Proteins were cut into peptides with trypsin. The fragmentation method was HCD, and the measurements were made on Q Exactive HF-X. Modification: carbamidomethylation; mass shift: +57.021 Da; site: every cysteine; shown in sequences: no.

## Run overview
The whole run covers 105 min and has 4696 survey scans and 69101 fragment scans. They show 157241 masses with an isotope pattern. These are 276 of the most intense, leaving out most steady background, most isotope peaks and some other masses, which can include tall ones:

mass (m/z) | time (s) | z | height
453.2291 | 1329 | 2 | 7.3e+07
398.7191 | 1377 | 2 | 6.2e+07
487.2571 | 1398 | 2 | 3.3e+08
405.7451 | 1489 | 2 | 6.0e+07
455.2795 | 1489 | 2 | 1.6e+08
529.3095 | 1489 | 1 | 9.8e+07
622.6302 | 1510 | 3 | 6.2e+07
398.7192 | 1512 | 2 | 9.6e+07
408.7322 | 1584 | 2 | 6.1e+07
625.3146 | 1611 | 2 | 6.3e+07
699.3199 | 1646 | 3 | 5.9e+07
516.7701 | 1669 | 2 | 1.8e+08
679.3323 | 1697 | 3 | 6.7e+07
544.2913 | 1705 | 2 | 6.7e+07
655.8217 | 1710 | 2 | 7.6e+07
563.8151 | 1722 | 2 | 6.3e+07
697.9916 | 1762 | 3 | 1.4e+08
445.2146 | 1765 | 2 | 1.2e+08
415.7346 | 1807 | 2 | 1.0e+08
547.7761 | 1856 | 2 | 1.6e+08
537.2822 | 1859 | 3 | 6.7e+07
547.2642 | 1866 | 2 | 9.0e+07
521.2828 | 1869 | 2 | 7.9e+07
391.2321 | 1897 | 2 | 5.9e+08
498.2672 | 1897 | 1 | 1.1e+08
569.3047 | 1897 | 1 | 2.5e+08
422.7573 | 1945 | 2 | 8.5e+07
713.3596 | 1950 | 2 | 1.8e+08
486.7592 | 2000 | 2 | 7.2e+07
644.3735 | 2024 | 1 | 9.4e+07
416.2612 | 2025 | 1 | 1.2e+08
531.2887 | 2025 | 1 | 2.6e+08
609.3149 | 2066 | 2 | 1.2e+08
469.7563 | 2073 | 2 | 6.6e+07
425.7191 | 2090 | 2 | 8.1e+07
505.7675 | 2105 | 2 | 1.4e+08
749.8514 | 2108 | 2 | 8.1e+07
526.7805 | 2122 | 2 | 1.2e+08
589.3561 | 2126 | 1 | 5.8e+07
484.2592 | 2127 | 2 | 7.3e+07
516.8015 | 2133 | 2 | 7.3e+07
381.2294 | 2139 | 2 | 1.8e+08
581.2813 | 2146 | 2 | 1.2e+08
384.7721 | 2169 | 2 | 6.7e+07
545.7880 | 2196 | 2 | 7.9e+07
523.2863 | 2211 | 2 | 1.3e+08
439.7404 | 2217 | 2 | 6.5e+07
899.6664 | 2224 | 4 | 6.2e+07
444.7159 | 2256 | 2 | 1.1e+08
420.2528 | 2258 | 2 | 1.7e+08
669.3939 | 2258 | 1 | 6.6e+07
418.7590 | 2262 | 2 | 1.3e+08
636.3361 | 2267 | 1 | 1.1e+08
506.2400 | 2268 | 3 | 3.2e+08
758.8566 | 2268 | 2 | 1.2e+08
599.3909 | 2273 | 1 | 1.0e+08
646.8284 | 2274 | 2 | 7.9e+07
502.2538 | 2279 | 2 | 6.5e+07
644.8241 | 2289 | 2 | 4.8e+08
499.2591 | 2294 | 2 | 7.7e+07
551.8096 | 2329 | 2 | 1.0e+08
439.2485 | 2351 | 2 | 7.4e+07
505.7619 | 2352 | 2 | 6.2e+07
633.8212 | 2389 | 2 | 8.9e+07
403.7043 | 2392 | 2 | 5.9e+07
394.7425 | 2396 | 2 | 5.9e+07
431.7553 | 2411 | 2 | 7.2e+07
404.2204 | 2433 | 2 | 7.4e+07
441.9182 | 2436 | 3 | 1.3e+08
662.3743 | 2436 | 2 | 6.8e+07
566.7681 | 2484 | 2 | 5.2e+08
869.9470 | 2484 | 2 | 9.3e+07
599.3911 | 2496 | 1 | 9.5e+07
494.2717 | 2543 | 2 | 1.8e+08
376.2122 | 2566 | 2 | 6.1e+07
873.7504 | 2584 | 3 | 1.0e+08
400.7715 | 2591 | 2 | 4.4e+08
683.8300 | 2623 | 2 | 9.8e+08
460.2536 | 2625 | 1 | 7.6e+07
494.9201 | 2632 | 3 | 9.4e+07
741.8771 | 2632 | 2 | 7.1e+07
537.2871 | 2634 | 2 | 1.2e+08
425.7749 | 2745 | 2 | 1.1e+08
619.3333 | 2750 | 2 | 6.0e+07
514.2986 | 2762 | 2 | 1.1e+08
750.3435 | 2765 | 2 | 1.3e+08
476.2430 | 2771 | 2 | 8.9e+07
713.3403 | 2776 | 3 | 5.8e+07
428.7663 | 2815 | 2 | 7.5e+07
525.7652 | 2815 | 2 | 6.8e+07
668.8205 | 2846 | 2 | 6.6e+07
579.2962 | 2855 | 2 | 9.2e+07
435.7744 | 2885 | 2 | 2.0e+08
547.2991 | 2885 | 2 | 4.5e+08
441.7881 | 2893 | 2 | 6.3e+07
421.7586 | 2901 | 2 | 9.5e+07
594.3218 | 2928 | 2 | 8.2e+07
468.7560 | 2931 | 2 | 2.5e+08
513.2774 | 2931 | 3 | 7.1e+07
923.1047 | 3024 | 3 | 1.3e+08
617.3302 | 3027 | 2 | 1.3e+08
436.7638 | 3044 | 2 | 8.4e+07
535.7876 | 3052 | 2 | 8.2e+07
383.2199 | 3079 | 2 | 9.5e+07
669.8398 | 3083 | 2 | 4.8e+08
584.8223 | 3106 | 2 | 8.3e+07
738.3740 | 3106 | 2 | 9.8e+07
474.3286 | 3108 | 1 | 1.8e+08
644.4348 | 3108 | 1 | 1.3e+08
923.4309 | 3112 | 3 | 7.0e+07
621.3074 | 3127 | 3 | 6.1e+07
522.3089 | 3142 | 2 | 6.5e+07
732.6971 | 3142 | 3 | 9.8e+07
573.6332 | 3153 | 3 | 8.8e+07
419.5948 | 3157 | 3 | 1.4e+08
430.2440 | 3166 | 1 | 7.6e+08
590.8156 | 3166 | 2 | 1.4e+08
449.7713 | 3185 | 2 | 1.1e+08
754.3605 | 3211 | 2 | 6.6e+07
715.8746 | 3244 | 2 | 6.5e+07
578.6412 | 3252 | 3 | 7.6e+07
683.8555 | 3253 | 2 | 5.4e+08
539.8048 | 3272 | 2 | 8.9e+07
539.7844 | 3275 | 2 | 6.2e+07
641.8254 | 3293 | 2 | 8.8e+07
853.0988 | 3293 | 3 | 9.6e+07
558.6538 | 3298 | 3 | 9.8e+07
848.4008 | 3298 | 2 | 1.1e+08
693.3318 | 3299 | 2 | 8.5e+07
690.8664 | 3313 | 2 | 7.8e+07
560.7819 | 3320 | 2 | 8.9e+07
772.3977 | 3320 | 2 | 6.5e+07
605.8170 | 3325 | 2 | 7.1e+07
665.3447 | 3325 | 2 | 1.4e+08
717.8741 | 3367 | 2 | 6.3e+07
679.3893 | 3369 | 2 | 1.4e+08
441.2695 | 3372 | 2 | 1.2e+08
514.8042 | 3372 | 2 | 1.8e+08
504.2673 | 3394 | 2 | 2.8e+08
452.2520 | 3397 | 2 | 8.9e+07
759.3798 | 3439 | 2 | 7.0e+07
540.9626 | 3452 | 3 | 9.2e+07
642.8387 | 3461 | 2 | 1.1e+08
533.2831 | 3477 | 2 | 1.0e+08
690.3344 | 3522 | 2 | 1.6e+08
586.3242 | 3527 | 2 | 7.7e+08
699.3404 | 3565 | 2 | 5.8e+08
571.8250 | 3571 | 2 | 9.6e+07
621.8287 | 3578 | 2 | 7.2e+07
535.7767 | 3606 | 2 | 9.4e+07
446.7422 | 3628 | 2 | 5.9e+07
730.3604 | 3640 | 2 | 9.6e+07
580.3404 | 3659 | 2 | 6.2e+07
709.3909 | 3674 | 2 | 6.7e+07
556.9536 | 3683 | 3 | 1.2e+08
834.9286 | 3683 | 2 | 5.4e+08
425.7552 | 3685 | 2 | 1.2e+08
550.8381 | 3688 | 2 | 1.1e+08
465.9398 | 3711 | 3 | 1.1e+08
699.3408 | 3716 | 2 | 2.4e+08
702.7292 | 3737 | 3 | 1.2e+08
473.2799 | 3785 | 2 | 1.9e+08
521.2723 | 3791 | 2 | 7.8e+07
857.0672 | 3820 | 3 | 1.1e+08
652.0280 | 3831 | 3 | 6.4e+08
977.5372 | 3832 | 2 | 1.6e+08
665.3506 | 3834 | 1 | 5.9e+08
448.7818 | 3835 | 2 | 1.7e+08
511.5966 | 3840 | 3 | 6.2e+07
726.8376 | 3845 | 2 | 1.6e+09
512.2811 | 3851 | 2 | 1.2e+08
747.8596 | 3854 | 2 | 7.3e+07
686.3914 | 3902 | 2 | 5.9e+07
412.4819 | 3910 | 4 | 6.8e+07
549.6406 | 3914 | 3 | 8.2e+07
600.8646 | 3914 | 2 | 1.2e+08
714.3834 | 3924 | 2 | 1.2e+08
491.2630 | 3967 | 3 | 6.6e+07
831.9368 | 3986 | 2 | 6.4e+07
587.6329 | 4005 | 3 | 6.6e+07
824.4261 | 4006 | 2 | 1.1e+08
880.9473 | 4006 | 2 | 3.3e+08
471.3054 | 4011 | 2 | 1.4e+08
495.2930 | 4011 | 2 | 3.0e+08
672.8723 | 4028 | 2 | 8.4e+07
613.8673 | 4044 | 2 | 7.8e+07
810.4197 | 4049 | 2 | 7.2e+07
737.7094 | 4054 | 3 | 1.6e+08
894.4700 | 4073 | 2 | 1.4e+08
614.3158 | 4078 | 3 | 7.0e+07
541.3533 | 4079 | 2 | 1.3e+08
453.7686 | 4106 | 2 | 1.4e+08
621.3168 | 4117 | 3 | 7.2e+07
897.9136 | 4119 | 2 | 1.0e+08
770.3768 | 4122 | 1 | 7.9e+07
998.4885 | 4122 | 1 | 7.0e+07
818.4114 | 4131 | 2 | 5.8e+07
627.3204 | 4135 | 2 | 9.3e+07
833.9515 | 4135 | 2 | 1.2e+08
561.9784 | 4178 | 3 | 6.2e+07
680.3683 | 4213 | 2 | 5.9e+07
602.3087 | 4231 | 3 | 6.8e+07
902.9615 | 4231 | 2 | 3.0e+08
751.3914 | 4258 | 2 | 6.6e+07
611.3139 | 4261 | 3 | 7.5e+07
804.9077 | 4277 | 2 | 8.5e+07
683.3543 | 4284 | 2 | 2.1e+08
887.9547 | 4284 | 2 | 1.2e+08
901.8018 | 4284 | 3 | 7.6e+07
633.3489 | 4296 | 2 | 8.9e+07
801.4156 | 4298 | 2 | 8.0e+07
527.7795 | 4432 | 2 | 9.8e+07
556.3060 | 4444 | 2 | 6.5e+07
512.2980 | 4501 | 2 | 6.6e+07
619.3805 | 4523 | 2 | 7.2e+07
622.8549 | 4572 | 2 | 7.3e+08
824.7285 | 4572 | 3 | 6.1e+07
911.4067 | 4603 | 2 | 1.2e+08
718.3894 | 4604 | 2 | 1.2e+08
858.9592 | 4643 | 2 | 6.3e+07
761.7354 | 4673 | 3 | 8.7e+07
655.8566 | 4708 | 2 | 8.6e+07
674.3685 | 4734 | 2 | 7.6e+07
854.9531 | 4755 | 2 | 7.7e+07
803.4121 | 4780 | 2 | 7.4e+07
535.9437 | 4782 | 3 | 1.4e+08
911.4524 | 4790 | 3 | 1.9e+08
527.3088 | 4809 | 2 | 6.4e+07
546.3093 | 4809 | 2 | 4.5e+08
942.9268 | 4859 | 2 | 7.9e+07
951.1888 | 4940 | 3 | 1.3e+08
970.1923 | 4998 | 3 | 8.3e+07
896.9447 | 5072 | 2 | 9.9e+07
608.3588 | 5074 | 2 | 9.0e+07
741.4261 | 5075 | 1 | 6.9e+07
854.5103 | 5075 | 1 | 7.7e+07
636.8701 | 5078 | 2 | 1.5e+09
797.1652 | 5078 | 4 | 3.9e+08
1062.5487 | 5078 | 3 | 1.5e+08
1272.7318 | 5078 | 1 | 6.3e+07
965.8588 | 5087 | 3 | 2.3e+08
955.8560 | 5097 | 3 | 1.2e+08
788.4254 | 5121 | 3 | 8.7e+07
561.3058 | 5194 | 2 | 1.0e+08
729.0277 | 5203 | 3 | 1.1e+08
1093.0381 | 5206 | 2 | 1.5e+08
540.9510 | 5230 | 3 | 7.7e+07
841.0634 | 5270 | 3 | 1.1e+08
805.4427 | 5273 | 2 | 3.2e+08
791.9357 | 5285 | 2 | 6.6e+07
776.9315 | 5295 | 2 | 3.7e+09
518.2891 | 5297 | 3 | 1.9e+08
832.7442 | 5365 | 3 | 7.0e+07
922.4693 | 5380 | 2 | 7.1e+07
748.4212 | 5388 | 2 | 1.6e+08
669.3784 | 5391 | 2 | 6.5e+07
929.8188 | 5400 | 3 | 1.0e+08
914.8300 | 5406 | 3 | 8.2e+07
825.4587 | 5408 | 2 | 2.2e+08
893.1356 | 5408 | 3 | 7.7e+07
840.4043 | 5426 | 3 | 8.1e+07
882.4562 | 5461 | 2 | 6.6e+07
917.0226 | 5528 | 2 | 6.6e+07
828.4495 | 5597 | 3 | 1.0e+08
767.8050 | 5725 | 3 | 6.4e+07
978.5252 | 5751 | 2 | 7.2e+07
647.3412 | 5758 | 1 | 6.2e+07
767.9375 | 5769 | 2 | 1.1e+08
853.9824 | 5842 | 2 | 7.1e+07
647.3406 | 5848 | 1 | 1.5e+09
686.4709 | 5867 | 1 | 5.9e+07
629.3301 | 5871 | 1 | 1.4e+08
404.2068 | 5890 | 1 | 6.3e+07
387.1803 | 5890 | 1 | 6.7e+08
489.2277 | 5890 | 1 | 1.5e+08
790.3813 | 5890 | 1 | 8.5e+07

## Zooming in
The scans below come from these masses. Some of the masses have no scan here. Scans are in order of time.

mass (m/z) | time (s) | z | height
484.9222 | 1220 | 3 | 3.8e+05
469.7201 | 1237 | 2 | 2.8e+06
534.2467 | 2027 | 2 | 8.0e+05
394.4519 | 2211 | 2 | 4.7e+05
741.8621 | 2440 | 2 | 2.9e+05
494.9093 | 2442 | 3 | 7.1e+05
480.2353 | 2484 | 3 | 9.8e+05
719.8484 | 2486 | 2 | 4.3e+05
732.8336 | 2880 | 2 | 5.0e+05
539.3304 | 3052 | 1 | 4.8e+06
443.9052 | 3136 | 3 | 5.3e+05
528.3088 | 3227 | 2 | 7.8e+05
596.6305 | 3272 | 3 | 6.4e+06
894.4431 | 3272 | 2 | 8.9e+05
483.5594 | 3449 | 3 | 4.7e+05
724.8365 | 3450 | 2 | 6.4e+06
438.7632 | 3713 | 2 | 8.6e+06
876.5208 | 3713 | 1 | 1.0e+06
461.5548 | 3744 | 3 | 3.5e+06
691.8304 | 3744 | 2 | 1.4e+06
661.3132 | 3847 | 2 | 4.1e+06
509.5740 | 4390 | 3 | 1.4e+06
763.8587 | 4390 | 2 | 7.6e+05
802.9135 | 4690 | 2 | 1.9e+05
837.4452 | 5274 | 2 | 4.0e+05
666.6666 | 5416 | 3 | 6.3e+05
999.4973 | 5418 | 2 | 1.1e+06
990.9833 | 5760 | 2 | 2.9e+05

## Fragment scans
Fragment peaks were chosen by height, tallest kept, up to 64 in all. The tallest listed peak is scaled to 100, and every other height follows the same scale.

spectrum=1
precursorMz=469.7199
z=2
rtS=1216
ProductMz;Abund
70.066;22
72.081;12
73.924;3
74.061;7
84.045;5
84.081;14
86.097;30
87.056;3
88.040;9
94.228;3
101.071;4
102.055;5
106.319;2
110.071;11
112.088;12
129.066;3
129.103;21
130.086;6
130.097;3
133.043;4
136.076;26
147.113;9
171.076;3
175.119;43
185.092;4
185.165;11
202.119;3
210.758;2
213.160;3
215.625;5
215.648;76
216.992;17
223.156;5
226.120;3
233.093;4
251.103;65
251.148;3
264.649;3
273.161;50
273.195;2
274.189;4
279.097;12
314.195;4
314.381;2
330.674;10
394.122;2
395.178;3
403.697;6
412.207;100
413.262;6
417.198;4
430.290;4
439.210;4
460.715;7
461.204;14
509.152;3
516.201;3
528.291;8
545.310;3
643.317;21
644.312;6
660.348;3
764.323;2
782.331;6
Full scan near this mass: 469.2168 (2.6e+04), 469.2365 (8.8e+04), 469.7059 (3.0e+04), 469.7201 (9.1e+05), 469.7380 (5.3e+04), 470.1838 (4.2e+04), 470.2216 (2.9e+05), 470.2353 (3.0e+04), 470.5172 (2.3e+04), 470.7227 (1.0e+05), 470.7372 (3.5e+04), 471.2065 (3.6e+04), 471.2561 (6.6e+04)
Peptide: DYDDVRR, probability 0.95
Peak annotations: 72.081 -> imm V; 88.040 -> a1; 112.088 -> imm R-NH3; 136.076 -> imm Y; 175.119 -> y1; 251.103 -> a2; 264.649 -> y4-NH3++; 273.161 -> y4++; 279.097 -> b2; 314.195 -> y2-NH3; 330.674 -> y5++; 394.122 -> b3; 403.697 -> y6-NH3++; 412.207 -> y6++; 413.262 -> y3-NH3; 430.290 -> y3; 460.715 -> p-H2O++; 461.204 -> p-NH3++; 509.152 -> b4; 528.291 -> y4-NH3; 545.310 -> y4; 643.317 -> y5-NH3; 660.348 -> y5; 764.323 -> b6

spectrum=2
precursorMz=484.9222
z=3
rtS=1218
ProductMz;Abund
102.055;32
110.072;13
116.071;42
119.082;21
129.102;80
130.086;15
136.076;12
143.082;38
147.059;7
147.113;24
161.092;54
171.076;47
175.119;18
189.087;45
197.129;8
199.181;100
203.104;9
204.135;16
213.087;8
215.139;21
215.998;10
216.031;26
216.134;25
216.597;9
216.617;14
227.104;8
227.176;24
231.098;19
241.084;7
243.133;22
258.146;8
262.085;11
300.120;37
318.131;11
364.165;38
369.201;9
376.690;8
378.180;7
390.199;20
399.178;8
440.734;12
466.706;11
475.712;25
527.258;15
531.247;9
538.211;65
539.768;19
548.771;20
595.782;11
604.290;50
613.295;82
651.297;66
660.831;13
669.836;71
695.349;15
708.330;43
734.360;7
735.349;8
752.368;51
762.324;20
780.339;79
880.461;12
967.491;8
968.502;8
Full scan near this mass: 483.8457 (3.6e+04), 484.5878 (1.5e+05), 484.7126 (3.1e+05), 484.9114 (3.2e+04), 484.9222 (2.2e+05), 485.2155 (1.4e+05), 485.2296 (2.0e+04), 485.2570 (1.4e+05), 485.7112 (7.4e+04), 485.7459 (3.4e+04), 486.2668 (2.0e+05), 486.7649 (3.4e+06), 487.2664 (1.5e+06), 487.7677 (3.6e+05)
Peptide: ILEESKGPAHNEK via the M+1 peak, probability 0.99
Peak annotations: 102.055 -> imm E; 110.072 -> imm H; 129.102 -> y1-H2O; 130.086 -> y1-NH3; 147.113 -> y1; 199.181 -> a2; 227.176 -> b2; 258.146 -> y2-H2O; 376.690 -> y7++; 390.199 -> y3; 440.734 -> y8++; 527.258 -> y4; 539.768 -> y10-H2O++; 548.771 -> y10++; 604.290 -> y11-H2O++; 613.295 -> y11++; 660.831 -> y12-H2O++; 669.836 -> y12++; 695.349 -> y6; 734.360 -> y7-H2O; 735.349 -> y7-NH3; 752.368 -> y7; 880.461 -> y8; 967.491 -> y9; 968.502 -> y9 13C

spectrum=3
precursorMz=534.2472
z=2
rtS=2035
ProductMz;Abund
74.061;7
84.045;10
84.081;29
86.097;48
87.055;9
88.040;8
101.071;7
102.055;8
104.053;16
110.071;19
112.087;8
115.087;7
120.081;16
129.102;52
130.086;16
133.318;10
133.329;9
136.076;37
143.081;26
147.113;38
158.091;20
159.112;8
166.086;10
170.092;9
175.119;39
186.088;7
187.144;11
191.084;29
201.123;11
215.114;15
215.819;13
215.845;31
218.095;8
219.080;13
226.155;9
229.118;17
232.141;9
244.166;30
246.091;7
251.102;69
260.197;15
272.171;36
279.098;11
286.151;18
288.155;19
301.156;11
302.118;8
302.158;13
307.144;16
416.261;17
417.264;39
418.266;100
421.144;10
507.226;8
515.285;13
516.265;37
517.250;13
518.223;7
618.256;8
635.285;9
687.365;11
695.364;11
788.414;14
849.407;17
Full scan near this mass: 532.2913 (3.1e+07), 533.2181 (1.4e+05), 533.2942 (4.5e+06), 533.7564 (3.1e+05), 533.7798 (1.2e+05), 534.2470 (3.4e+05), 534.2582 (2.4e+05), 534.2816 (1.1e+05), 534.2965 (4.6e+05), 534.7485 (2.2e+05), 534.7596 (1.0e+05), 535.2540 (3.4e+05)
Peptide: SMTLQEACK, probability 0.99
Peak annotations: 74.061 -> imm T; 84.045 -> imm E-H2O; 84.081 -> imm K-NH3; 86.097 -> imm L/I; 101.071 -> imm Q; 102.055 -> imm E; 104.053 -> imm M; 129.102 -> y1-H2O; 130.086 -> y1-NH3; 147.113 -> y1; 191.084 -> a2; 219.080 -> b2; 302.118 -> b3-H2O; 307.144 -> y2; 507.226 -> y4; 618.256 -> y5-NH3; 635.285 -> y5; 849.407 -> y7

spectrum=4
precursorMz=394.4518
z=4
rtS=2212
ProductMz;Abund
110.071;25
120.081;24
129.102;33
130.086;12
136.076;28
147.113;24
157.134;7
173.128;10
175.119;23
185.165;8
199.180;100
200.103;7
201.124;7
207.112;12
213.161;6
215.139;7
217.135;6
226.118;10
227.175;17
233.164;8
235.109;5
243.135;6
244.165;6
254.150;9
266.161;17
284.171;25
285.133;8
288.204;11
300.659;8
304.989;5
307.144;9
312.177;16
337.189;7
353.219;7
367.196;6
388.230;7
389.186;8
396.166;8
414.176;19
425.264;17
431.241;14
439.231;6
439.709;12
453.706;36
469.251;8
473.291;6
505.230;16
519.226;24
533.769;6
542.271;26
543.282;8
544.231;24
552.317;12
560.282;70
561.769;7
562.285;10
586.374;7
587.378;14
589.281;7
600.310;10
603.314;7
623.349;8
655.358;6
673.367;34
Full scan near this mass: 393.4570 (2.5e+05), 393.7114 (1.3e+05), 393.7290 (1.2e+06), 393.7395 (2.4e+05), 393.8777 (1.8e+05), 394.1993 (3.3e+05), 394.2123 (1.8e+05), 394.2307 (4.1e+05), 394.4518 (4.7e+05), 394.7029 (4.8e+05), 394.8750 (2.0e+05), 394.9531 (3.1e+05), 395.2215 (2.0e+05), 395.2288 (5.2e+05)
Peptide: not identified

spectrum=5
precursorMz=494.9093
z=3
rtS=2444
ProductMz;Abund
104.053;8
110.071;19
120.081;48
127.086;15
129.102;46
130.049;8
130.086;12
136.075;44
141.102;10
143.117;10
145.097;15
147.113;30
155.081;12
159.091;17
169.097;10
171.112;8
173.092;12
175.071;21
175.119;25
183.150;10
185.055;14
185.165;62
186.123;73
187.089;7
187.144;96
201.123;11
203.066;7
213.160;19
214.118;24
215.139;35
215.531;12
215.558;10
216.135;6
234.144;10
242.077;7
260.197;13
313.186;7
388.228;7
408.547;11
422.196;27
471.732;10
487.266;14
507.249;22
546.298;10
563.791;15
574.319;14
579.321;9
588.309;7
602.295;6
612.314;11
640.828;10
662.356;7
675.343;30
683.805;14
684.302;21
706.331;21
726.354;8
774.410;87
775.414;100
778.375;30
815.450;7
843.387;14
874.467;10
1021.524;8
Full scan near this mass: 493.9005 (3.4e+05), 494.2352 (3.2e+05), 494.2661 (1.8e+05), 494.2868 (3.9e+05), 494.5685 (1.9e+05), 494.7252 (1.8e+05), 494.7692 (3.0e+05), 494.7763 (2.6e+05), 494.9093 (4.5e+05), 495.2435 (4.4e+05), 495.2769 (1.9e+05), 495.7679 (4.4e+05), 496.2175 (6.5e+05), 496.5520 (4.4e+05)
Peptide: DSGPLAVHCSAGVGR, probability 0.99
Peak annotations: 110.071 -> imm H; 175.071 -> a2; 175.119 -> y1; 185.055 -> b2-H2O; 203.066 -> b2; 214.118 -> GVG internal; 242.077 -> b3-H2O; 388.228 -> y4; 408.547 -> y12+++; 422.196 -> y8++; 471.732 -> y9++; 507.249 -> y10++; 546.298 -> y6; 563.791 -> y11++; 612.314 -> y12++; 640.828 -> y13++; 675.343 -> y14-H2O++; 706.331 -> y7; 843.387 -> y8

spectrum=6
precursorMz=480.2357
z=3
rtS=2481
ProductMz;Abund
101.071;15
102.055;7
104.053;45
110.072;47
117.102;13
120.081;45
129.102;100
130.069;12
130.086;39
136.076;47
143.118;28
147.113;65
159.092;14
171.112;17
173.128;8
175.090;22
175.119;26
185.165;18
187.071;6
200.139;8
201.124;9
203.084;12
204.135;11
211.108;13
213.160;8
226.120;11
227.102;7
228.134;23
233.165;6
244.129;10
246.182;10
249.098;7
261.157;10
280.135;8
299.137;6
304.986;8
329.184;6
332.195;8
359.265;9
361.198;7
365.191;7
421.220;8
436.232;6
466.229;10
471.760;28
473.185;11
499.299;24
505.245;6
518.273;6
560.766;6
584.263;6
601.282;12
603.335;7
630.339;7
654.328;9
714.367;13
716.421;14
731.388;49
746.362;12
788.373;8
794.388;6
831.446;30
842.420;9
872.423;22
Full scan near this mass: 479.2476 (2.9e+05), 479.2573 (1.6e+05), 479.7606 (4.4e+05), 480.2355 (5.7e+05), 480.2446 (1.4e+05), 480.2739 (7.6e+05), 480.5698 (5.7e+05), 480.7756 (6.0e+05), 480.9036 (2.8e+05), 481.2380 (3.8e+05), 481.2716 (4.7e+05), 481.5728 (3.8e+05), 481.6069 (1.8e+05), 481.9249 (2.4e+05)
Peptide: MAVQHPDAAWANK, probability 0.99
Peak annotations: 101.071 -> imm Q; 104.053 -> imm M; 110.072 -> imm H; 129.102 -> y1-H2O; 130.086 -> y1-NH3; 147.113 -> y1; 159.092 -> imm W; 175.090 -> a2; 203.084 -> b2; 244.129 -> y2-NH3; 261.157 -> y2; 332.195 -> y3; 365.191 -> VQH internal; 436.232 -> AVQH internal; 505.245 -> y9++; 518.273 -> y4; 560.766 -> y10-NH3++; 654.328 -> y12++; 872.423 -> y8

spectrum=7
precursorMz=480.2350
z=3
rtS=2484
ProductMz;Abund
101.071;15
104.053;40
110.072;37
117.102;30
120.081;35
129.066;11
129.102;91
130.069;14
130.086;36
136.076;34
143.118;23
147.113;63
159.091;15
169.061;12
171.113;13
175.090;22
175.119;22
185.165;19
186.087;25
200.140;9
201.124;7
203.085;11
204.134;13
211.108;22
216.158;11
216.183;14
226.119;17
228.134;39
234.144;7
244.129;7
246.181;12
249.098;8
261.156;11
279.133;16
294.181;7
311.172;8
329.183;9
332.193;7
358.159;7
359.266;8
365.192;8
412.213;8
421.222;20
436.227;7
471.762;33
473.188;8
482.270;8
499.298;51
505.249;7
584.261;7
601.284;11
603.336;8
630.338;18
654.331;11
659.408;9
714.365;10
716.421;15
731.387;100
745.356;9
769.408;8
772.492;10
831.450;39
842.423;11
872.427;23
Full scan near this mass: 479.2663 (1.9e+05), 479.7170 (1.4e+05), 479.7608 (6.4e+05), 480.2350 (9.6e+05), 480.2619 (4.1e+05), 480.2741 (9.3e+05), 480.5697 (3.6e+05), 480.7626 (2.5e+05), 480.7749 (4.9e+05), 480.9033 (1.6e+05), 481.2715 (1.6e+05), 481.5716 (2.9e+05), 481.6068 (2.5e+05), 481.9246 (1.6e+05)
The same precursor as scan 6 and at about the same time. Shared peaks include scan 6's b2, y1, y2, y3, y8, y9++ and y12++.
Peptide: MAVQHPDAAWANK, probability 0.99
Peak annotations: 101.071 -> imm Q; 104.053 -> imm M; 110.072 -> imm H; 129.102 -> y1-H2O; 130.086 -> y1-NH3; 147.113 -> y1; 159.091 -> imm W; 175.090 -> a2; 203.085 -> b2; 244.129 -> y2-NH3; 261.156 -> y2; 332.193 -> y3; 365.192 -> VQH internal; 505.249 -> y9++; 654.331 -> y12++; 872.427 -> y8

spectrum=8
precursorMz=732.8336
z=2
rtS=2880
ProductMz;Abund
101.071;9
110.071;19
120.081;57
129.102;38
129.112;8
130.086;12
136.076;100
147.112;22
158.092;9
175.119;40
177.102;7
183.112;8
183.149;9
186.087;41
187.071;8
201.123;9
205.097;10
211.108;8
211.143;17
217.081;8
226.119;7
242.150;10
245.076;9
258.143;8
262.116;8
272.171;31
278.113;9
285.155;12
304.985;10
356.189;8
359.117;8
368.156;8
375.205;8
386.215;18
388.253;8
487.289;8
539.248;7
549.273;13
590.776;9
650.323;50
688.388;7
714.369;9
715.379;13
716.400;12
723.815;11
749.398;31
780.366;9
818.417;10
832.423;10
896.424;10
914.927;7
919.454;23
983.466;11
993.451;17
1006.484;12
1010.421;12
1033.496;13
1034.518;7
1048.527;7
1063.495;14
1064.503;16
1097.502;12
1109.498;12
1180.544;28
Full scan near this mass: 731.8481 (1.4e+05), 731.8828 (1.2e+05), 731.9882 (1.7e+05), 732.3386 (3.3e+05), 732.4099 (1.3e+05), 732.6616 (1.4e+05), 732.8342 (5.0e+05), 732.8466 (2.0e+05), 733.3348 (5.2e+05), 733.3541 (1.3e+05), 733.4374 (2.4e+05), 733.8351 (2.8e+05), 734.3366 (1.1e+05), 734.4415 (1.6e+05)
Peptide: FGYNSM(+15.99)VTYNPR, probability 0.99
Peak annotations: 120.081 -> imm F; 129.112 -> imm R; 136.076 -> imm Y; 158.092 -> y1-NH3; 175.119 -> y1; 177.102 -> a2; 183.112 -> VT-H2O internal; 201.123 -> VT internal; 205.097 -> b2; 272.171 -> y2; 278.113 -> YN internal; 368.156 -> b3; 375.205 -> y6++; 386.215 -> y3; 549.273 -> y4; 650.323 -> y5; 723.815 -> p-H2O++; 749.398 -> y6; 896.424 -> y7; 983.466 -> y8; 1097.502 -> y9

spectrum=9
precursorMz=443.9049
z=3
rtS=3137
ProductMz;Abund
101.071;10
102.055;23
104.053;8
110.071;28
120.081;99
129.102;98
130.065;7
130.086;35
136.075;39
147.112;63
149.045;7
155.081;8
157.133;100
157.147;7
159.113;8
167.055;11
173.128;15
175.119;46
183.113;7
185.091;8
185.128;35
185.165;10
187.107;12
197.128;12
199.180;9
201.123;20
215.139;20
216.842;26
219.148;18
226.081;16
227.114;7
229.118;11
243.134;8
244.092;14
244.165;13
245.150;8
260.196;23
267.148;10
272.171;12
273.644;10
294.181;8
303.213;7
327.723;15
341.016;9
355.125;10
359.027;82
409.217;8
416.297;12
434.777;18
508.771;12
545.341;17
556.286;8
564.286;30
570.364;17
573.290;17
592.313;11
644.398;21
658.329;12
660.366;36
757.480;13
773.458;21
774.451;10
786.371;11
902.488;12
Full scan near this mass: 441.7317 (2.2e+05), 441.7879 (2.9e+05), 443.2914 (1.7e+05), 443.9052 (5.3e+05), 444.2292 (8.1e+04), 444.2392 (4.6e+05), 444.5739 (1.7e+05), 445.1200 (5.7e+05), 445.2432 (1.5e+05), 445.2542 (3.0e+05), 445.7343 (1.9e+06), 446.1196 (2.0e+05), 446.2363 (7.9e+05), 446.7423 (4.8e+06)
Peptide: ALENELDELKR, probability 0.99
Peak annotations: 102.055 -> imm E; 157.133 -> a2; 175.119 -> y1; 185.128 -> b2; 303.213 -> y2; 416.297 -> y3; 508.771 -> y8++; 545.341 -> y4; 564.286 -> y9-H2O++; 573.290 -> y9++; 660.366 -> y5; 773.458 -> y6; 902.488 -> y7

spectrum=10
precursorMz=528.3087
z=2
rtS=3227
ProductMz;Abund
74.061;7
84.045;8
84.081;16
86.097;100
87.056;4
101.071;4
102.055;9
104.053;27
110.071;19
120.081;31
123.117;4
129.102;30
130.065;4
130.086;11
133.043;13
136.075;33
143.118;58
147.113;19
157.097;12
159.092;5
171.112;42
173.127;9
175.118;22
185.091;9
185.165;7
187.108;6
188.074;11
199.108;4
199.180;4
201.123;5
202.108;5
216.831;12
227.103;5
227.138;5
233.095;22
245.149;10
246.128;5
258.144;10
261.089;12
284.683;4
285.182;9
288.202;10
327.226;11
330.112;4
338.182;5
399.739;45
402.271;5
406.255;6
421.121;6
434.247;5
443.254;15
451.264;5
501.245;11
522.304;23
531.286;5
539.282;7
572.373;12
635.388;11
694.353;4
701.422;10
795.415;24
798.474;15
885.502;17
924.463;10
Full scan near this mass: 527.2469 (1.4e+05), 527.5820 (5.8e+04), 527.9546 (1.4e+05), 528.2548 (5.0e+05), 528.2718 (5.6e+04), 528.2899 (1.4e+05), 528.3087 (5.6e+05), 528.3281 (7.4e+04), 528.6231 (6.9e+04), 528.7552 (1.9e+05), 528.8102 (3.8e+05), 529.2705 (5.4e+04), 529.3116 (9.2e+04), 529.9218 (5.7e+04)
Peptide: AVSPEGLAALK, probability 0.99
Peak annotations: 84.045 -> imm E-H2O; 84.081 -> imm K-NH3; 86.097 -> imm L/I; 102.055 -> imm E; 129.102 -> y1-H2O; 130.086 -> y1-NH3; 143.118 -> a2; 147.113 -> y1; 157.097 -> SP-CO internal; 171.112 -> b2; 185.091 -> SP internal; 187.108 -> VS internal; 199.108 -> PE-CO internal; 227.103 -> PE internal; 258.144 -> b3; 399.739 -> y8++; 402.271 -> y4; 434.247 -> y9-H2O++; 443.254 -> y9++; 539.282 -> PEGLAA internal; 572.373 -> y6; 701.422 -> y7; 798.474 -> y8; 885.502 -> y9

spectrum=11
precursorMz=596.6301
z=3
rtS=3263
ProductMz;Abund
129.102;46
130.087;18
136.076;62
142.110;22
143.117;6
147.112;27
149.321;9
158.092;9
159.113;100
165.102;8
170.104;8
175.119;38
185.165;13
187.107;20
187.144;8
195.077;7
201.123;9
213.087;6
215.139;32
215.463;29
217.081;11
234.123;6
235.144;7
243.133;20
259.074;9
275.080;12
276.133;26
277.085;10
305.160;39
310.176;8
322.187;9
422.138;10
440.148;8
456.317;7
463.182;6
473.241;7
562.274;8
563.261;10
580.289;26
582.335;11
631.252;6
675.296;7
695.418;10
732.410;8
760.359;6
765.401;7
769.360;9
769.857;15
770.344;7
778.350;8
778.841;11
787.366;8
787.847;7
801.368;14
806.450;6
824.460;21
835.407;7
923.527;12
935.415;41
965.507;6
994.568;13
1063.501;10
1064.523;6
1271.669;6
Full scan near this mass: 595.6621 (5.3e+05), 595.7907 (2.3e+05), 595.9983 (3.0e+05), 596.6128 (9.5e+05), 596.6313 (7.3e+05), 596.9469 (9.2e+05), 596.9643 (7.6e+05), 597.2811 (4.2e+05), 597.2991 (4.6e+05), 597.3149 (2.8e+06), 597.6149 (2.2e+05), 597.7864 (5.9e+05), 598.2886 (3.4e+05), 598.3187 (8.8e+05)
Peptide: IENCNYAVELGHQLK, probability 0.99
Peak annotations: 129.102 -> y1-H2O; 130.087 -> y1-NH3; 136.076 -> imm Y; 147.112 -> y1; 215.139 -> a2; 243.133 -> b2; 582.335 -> y5; 631.252 -> b5; 695.418 -> y6; 806.450 -> y7-H2O; 824.460 -> y7; 923.527 -> y8; 994.568 -> y9; 1271.669 -> y11

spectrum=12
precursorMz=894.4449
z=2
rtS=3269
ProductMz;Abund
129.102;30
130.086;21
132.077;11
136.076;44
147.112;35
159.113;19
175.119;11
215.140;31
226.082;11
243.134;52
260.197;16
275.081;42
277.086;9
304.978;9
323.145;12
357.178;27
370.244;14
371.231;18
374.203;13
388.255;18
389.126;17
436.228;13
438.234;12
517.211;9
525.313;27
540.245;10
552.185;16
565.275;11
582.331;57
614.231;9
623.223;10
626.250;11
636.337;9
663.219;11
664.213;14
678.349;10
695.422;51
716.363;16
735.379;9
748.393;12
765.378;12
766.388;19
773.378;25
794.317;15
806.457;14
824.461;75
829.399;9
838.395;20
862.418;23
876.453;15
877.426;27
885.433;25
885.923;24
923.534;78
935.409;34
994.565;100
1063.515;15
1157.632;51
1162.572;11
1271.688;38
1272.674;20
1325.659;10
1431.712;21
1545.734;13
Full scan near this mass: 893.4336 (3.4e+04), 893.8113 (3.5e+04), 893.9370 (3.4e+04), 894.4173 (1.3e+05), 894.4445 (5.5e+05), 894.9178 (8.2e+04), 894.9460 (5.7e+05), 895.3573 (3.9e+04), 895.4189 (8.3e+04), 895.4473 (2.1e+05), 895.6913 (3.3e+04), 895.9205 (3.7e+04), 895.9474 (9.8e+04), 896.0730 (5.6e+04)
Same neutral mass as scan 11, at another charge and at about the same time. Recurring here: scan 11's b2, y1, y5, y6, y7, y8, y9 and y11.
Peptide: IENCNYAVELGHQLK, probability 0.99
Peak annotations: 129.102 -> y1-H2O; 130.086 -> y1-NH3; 136.076 -> imm Y; 147.112 -> y1; 215.140 -> a2; 243.134 -> b2; 260.197 -> y2; 275.081 -> NC internal; 323.145 -> GHQ internal; 357.178 -> b3; 370.244 -> y3-H2O; 371.231 -> y3-NH3; 388.255 -> y3; 389.126 -> NCN internal; 436.228 -> LGHQ internal; 517.211 -> b4; 525.313 -> y4; 552.185 -> NCNY internal; 582.331 -> y5; 614.231 -> b5-NH3; 636.337 -> y11++; 695.422 -> y6; 716.363 -> y12++; 773.378 -> y13++; 794.317 -> b6; 806.457 -> y7-H2O; 824.461 -> y7; 829.399 -> y14-NH3++; 885.433 -> p-H2O++; 885.923 -> p-NH3++; 923.534 -> y8; 994.565 -> y9; 1157.632 -> y10; 1271.688 -> y11; 1431.712 -> y12; 1545.734 -> y13

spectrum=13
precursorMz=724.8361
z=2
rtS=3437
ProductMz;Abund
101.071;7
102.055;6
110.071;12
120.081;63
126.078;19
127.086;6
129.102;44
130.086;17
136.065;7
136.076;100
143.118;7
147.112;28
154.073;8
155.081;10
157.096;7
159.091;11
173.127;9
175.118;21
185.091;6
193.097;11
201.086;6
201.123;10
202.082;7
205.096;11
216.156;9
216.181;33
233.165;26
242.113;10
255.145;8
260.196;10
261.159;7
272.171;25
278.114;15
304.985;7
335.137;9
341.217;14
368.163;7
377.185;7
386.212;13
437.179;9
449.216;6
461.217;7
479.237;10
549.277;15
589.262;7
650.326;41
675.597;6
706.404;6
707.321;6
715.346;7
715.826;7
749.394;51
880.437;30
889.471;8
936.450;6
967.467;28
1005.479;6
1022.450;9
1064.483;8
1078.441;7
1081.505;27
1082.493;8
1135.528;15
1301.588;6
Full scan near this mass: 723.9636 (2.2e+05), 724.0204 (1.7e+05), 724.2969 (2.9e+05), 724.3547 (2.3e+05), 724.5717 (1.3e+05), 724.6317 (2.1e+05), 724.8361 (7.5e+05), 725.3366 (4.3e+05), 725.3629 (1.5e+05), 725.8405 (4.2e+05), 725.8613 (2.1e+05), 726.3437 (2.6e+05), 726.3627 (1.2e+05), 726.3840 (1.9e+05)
Relative to scan 8, this peptide measures about 16.00 Da lighter. Shared peaks include that scan's b2, b3, y1, y2, y3, y4, y5 and y6. Moved by the same mass: that scan's y7 to 880.437, y8 to 967.467, y9 to 1081.505.
Peptide: FGYNSMVTYNPR, probability 0.99
Peak annotations: 120.081 -> imm F; 136.076 -> imm Y; 173.127 -> VT-CO internal; 175.118 -> y1; 201.123 -> VT internal; 202.082 -> NS internal; 205.096 -> b2; 255.145 -> y2-NH3; 272.171 -> y2; 278.114 -> YN internal; 335.137 -> GYN internal; 368.163 -> b3; 386.212 -> y3; 549.277 -> y4; 650.326 -> y5; 715.826 -> p-H2O++; 749.394 -> y6; 880.437 -> y7; 967.467 -> y8; 1064.483 -> y9-NH3; 1081.505 -> y9; 1301.588 -> y11

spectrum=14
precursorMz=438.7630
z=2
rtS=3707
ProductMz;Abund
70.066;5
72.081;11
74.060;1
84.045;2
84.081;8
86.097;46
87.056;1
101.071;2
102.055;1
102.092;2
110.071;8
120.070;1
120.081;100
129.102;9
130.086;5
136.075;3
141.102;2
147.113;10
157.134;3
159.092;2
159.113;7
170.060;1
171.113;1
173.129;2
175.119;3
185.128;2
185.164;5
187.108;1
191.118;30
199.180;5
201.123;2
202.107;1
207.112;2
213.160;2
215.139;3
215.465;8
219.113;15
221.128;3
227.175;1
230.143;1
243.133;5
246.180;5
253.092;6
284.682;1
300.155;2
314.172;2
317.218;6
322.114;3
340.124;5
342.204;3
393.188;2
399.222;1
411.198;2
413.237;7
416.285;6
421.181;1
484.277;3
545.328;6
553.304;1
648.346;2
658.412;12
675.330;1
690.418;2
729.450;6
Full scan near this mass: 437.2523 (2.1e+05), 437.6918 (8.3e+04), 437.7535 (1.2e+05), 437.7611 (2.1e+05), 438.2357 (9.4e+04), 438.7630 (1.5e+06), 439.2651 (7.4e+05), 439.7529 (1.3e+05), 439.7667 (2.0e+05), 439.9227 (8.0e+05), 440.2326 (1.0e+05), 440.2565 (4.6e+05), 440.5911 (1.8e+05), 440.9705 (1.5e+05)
Peptide: FALEVAVK, probability 0.99
Peak annotations: 72.081 -> imm V; 84.045 -> imm E-H2O; 84.081 -> imm K-NH3; 86.097 -> imm L/I; 102.055 -> imm E; 120.081 -> imm F; 129.102 -> y1-H2O; 130.086 -> y1-NH3; 147.113 -> y1; 157.134 -> AL-CO internal; 171.113 -> VA internal; 185.128 -> AL internal; 191.118 -> a2; 215.139 -> LE-CO internal; 219.113 -> b2; 243.133 -> LE internal; 246.180 -> y2; 300.155 -> EVA internal; 314.172 -> ALE internal; 317.218 -> y3; 342.204 -> LEV internal; 399.222 -> EVAV internal; 413.237 -> ALEV internal; 416.285 -> y4; 545.328 -> y5; 658.412 -> y6; 729.450 -> y7

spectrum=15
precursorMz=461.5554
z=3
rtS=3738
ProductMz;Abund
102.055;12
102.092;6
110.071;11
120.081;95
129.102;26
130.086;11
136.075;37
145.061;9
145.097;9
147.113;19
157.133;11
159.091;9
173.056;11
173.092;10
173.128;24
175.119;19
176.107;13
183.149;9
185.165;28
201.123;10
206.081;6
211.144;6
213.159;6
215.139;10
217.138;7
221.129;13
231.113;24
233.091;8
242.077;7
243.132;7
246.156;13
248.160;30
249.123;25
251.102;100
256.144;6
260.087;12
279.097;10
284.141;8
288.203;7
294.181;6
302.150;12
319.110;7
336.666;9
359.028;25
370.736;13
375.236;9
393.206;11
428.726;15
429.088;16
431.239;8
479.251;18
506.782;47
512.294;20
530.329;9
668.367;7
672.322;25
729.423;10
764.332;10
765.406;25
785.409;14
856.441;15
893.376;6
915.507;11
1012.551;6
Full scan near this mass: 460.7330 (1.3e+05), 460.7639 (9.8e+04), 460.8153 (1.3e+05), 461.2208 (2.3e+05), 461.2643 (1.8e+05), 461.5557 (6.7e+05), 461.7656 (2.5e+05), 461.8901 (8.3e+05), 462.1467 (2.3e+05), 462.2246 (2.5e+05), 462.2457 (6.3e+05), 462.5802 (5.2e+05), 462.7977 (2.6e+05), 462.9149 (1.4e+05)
Peptide: VLEFESMDHFK via the M+1 peak, probability 0.90
Peak annotations: 102.055 -> imm E; 110.071 -> imm H; 120.081 -> imm F; 129.102 -> y1-H2O; 130.086 -> y1-NH3; 147.113 -> y1; 185.165 -> a2; 213.159 -> b2; 294.181 -> y2; 431.239 -> y3; 764.332 -> y6; 893.376 -> y7

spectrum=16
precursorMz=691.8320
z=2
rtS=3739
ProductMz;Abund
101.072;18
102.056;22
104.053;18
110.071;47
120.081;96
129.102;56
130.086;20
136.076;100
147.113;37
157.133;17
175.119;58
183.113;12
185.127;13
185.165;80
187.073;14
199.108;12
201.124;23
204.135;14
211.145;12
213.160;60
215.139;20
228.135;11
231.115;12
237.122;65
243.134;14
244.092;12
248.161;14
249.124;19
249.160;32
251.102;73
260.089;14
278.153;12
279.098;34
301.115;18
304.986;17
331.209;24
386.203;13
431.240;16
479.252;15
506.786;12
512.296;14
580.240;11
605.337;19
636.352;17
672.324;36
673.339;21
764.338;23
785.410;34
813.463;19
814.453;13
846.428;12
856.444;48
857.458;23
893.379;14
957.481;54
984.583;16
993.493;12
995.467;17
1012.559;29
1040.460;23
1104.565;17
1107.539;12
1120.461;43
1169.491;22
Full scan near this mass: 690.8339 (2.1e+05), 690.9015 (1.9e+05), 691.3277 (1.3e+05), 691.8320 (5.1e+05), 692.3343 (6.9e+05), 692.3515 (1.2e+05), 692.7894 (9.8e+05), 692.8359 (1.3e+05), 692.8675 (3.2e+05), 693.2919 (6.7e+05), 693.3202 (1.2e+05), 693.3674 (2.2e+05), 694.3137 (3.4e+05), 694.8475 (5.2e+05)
Peptide: VLEFESMDHFK via the M+1 peak, probability 0.85
Peak annotations: 102.056 -> imm E; 104.053 -> imm M; 110.071 -> imm H; 120.081 -> imm F; 129.102 -> y1-H2O; 130.086 -> y1-NH3; 147.113 -> y1; 185.165 -> a2; 213.160 -> b2; 431.240 -> y3; 764.338 -> y6; 893.379 -> y7; 1169.491 -> y9

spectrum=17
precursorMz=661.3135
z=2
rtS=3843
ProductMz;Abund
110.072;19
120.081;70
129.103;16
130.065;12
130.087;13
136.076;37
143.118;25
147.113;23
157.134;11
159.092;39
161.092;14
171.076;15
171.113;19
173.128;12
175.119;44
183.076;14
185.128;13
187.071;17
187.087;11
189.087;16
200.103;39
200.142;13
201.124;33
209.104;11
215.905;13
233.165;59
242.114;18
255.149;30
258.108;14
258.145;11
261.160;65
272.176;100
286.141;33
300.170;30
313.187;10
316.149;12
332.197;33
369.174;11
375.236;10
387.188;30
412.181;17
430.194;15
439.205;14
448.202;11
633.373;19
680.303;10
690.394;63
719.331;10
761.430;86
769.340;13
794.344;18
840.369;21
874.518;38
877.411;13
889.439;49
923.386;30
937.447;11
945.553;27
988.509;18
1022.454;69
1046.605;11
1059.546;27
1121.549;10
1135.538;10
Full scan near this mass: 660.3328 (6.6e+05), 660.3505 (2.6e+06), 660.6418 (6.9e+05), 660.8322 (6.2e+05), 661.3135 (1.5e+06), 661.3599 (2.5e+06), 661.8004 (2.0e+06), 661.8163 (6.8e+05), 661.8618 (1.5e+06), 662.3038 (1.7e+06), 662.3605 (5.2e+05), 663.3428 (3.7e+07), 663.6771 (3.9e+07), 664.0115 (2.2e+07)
Peptide: WIVENFENDR, probability 0.99
Peak annotations: 120.081 -> imm F; 159.092 -> imm W; 175.119 -> y1; 272.176 -> a2; 300.170 -> b2; 680.303 -> y5; 794.344 -> y6; 923.386 -> y7; 1022.454 -> y8; 1135.538 -> y9

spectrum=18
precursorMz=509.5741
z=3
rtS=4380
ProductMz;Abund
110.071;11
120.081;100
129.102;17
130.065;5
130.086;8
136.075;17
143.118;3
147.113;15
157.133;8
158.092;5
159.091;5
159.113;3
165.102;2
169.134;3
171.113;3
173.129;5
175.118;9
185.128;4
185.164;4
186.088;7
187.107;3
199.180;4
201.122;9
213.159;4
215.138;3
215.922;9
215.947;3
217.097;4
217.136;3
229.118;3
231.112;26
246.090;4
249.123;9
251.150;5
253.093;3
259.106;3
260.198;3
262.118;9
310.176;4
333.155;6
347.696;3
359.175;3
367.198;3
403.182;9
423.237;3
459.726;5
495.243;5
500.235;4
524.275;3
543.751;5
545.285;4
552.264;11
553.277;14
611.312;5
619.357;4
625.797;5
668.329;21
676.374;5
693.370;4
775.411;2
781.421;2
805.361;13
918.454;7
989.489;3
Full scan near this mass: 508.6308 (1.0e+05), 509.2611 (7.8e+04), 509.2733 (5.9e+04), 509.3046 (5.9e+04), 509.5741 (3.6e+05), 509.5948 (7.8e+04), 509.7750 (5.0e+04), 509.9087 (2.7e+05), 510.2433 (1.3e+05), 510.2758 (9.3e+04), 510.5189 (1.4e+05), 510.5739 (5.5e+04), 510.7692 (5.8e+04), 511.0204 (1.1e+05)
Peptide: EFFNALHDWGYK, probability 0.99
Peak annotations: 110.071 -> imm H; 120.081 -> imm F; 129.102 -> y1-H2O; 130.086 -> y1-NH3; 136.075 -> imm Y; 147.113 -> y1; 157.133 -> AL-CO internal; 158.092 -> NA-CO internal; 159.091 -> imm W; 185.128 -> AL internal; 186.088 -> NA internal; 249.123 -> a2; 251.150 -> LH internal; 253.093 -> HD internal; 259.106 -> b2-H2O; 262.118 -> FN internal; 310.176 -> y2; 333.155 -> FNA internal; 367.198 -> y3; 403.182 -> y6++; 459.726 -> y7++; 495.243 -> y8++; 543.751 -> y9-NH3++; 552.264 -> y9++; 553.277 -> y4; 625.797 -> y10++; 805.361 -> y6; 918.454 -> y7; 989.489 -> y8

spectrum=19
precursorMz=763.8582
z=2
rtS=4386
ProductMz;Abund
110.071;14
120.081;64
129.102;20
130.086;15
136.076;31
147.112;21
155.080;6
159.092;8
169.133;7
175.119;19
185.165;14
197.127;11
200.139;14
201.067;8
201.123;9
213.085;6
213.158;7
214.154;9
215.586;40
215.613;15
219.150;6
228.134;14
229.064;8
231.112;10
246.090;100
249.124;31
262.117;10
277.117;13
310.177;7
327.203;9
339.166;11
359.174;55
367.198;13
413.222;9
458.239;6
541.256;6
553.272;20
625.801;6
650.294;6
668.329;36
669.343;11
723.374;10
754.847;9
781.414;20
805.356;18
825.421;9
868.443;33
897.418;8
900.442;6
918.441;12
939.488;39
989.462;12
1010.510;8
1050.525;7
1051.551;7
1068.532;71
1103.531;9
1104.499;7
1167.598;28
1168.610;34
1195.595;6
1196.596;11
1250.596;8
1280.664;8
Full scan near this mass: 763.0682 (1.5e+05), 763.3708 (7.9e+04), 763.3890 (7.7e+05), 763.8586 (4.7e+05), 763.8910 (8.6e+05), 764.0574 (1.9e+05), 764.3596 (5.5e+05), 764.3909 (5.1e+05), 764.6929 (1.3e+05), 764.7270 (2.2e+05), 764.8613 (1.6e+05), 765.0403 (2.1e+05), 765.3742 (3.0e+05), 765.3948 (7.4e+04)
Same neutral mass as scan 18, in a different charge state and at about the same time. The peaks in common include scan 18's y1, y2, y3, y4, y6, y7 and y10++.
Peptide: EFFNALHDWGYK, probability 0.98
Peak annotations: 110.071 -> imm H; 120.081 -> imm F; 129.102 -> y1-H2O; 130.086 -> y1-NH3; 136.076 -> imm Y; 147.112 -> y1; 159.092 -> imm W; 249.124 -> a2; 277.117 -> b2; 310.177 -> y2; 367.198 -> y3; 553.272 -> y4; 625.801 -> y10++; 650.294 -> y5-H2O; 754.847 -> p-H2O++; 805.356 -> y6; 900.442 -> y7-H2O; 918.441 -> y7; 1103.531 -> y9; 1250.596 -> y10

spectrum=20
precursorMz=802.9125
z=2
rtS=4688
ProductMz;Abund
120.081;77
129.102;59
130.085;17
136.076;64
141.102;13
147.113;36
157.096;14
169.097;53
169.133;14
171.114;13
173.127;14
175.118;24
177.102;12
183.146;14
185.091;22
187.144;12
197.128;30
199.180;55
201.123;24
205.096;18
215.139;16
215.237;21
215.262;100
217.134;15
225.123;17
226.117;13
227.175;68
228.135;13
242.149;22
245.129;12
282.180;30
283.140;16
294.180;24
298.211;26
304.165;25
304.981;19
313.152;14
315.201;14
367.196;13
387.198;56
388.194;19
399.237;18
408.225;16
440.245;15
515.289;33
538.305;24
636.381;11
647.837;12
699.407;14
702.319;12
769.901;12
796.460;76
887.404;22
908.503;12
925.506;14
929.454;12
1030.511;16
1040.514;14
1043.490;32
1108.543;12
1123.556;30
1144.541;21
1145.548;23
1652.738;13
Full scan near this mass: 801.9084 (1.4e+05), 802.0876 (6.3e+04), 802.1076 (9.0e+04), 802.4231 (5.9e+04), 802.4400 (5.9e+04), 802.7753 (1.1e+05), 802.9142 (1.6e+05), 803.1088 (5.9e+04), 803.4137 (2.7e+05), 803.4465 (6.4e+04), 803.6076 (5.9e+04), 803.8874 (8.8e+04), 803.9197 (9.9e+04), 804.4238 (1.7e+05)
Peptide: LLAYTGVANYMNFK, probability 0.99
Peak annotations: 120.081 -> imm F; 129.102 -> y1-H2O; 130.085 -> y1-NH3; 136.076 -> imm Y; 147.113 -> y1; 199.180 -> a2; 227.175 -> b2; 228.135 -> GVA internal; 294.180 -> y2; 298.211 -> b3; 408.225 -> y3; 702.319 -> y5; 887.404 -> y7; 1043.490 -> y9; 1144.541 -> y10; 1145.548 -> y10 13C

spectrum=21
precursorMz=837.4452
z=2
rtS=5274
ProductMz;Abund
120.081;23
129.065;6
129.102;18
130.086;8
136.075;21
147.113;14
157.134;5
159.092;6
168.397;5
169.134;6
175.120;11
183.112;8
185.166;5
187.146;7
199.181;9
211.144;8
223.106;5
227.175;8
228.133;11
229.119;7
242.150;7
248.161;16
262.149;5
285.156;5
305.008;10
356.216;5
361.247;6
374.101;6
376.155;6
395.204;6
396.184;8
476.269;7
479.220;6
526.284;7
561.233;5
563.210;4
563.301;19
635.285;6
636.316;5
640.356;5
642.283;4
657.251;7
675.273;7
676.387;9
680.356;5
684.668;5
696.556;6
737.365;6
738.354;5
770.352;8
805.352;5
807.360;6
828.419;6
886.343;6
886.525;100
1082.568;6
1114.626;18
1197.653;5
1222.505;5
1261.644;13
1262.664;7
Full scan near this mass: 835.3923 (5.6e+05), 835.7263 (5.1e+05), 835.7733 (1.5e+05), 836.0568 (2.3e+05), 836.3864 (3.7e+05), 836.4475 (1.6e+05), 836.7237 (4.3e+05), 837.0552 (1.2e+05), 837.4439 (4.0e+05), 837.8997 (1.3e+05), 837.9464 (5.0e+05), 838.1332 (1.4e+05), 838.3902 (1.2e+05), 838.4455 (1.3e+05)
Peptide: GGLGQM(+15.99)DIPILSDITK, probability 0.99
Peak annotations: 129.102 -> y1-H2O; 130.086 -> y1-NH3; 147.113 -> y1; 199.181 -> IL-CO internal; 211.144 -> IP internal; 227.175 -> IL internal; 228.133 -> b3; 229.119 -> DI internal; 248.161 -> y2; 285.156 -> b4; 361.247 -> y3; 376.155 -> M(+15.99)DI internal; 395.204 -> b5-H2O; 396.184 -> b5-NH3; 476.269 -> y4; 526.284 -> PILSD internal; 563.301 -> y5; 675.273 -> b7; 676.387 -> y6; 770.352 -> b8-H2O; 886.525 -> y8; 1114.626 -> y10

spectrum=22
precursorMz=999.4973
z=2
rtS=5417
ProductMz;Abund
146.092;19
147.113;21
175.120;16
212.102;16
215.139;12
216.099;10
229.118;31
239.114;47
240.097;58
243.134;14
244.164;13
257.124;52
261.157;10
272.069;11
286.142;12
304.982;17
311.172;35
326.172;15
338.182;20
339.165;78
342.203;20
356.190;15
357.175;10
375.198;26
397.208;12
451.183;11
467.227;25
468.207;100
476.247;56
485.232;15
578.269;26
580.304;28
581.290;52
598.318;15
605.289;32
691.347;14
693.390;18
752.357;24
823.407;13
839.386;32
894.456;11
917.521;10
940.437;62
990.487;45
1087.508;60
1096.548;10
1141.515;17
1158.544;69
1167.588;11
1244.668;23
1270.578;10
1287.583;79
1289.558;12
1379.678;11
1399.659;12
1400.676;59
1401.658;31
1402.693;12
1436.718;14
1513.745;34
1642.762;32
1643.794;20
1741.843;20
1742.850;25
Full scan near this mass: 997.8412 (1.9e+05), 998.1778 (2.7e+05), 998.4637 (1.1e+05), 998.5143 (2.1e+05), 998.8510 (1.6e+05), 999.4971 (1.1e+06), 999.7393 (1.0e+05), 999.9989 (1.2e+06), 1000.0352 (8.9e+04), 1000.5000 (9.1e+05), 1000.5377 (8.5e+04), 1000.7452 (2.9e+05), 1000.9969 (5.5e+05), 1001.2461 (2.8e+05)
Peptide: QQVELLEAFTSFETNNK, probability 0.99
Peak annotations: 147.113 -> y1; 215.139 -> EL-CO internal; 216.099 -> TN internal; 229.118 -> VE internal; 239.114 -> b2-H2O; 240.097 -> b2-NH3; 243.134 -> EL internal; 257.124 -> b2; 261.157 -> y2; 338.182 -> b3-H2O; 339.165 -> b3-NH3; 342.203 -> VEL internal; 356.190 -> b3; 357.175 -> QVE internal; 375.198 -> y3; 467.227 -> b4-H2O; 468.207 -> b4-NH3; 476.247 -> y4; 485.232 -> b4; 580.304 -> b5-H2O; 581.290 -> b5-NH3; 598.318 -> b5; 605.289 -> y5; 693.390 -> b6-H2O; 752.357 -> y6; 839.386 -> y7; 894.456 -> b8-NH3; 940.437 -> y8; 990.487 -> p-H2O++; 1087.508 -> y9; 1141.515 -> y10-NH3; 1158.544 -> y10; 1287.583 -> y11; 1400.676 -> y12; 1513.745 -> y13; 1741.843 -> y15; 1742.850 -> y15 13C

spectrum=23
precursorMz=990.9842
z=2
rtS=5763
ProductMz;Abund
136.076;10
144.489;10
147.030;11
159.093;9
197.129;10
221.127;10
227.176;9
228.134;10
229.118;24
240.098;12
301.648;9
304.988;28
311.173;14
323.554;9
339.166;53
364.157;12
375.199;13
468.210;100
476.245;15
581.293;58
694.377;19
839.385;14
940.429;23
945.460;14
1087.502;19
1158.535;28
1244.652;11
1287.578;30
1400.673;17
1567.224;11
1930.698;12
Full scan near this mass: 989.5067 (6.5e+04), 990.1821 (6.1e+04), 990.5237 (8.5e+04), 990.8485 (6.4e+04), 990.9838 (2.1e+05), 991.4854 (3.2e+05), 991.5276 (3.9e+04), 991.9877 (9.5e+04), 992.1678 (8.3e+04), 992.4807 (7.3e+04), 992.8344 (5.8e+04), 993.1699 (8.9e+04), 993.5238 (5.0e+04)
Relative to scan 22, this peptide measures about 17.03 Da lighter. Recurring here: scan 22's y3, y4, y7, y8, y9, y10, y11 and y12. Shifted by that mass: that scan's b2 to 240.098, b3 to 339.166, b4 to 468.210, b5 to 581.293.
Peptide: (-17.03)-QQVELLEAFTSFETNNK, probability 0.99
Peak annotations: 227.176 -> LL internal; 228.134 -> QV internal; 229.118 -> VE internal; 240.098 -> b2; 311.173 -> a3; 339.166 -> b3; 375.199 -> y3; 468.210 -> b4; 476.245 -> y4; 581.293 -> b5; 694.377 -> b6; 839.385 -> y7; 940.429 -> y8; 1087.502 -> y9; 1158.535 -> y10; 1287.578 -> y11; 1400.673 -> y12

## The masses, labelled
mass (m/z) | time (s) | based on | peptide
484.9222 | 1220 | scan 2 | ILEESKGPAHNEK via the M+1 peak
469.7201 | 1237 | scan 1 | DYDDVRR
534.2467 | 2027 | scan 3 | SMTLQEACK
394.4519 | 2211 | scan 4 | unknown
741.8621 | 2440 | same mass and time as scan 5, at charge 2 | DSGPLAVHCSAGVGR
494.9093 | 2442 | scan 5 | DSGPLAVHCSAGVGR
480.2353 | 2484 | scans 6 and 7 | MAVQHPDAAWANK
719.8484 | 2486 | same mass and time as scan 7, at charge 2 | MAVQHPDAAWANK
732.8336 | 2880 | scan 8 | FGYNSM(+15.99)VTYNPR
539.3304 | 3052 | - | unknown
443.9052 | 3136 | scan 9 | ALENELDELKR
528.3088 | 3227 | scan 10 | AVSPEGLAALK
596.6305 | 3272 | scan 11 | IENCNYAVELGHQLK
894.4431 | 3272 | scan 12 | IENCNYAVELGHQLK
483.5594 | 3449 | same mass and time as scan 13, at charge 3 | FGYNSMVTYNPR
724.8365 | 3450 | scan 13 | FGYNSMVTYNPR
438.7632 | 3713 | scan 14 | FALEVAVK
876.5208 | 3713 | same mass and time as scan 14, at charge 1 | FALEVAVK
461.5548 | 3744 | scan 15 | VLEFESMDHFK via the M+1 peak
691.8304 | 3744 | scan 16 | VLEFESMDHFK via the M+1 peak
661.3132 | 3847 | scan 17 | WIVENFENDR
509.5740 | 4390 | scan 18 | EFFNALHDWGYK
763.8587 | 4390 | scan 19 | EFFNALHDWGYK
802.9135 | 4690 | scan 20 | LLAYTGVANYMNFK
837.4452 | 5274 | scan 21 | GGLGQM(+15.99)DIPILSDITK
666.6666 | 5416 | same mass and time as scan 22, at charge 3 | QQVELLEAFTSFETNNK
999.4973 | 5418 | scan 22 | QQVELLEAFTSFETNNK
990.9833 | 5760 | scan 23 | (-17.03)-QQVELLEAFTSFETNNK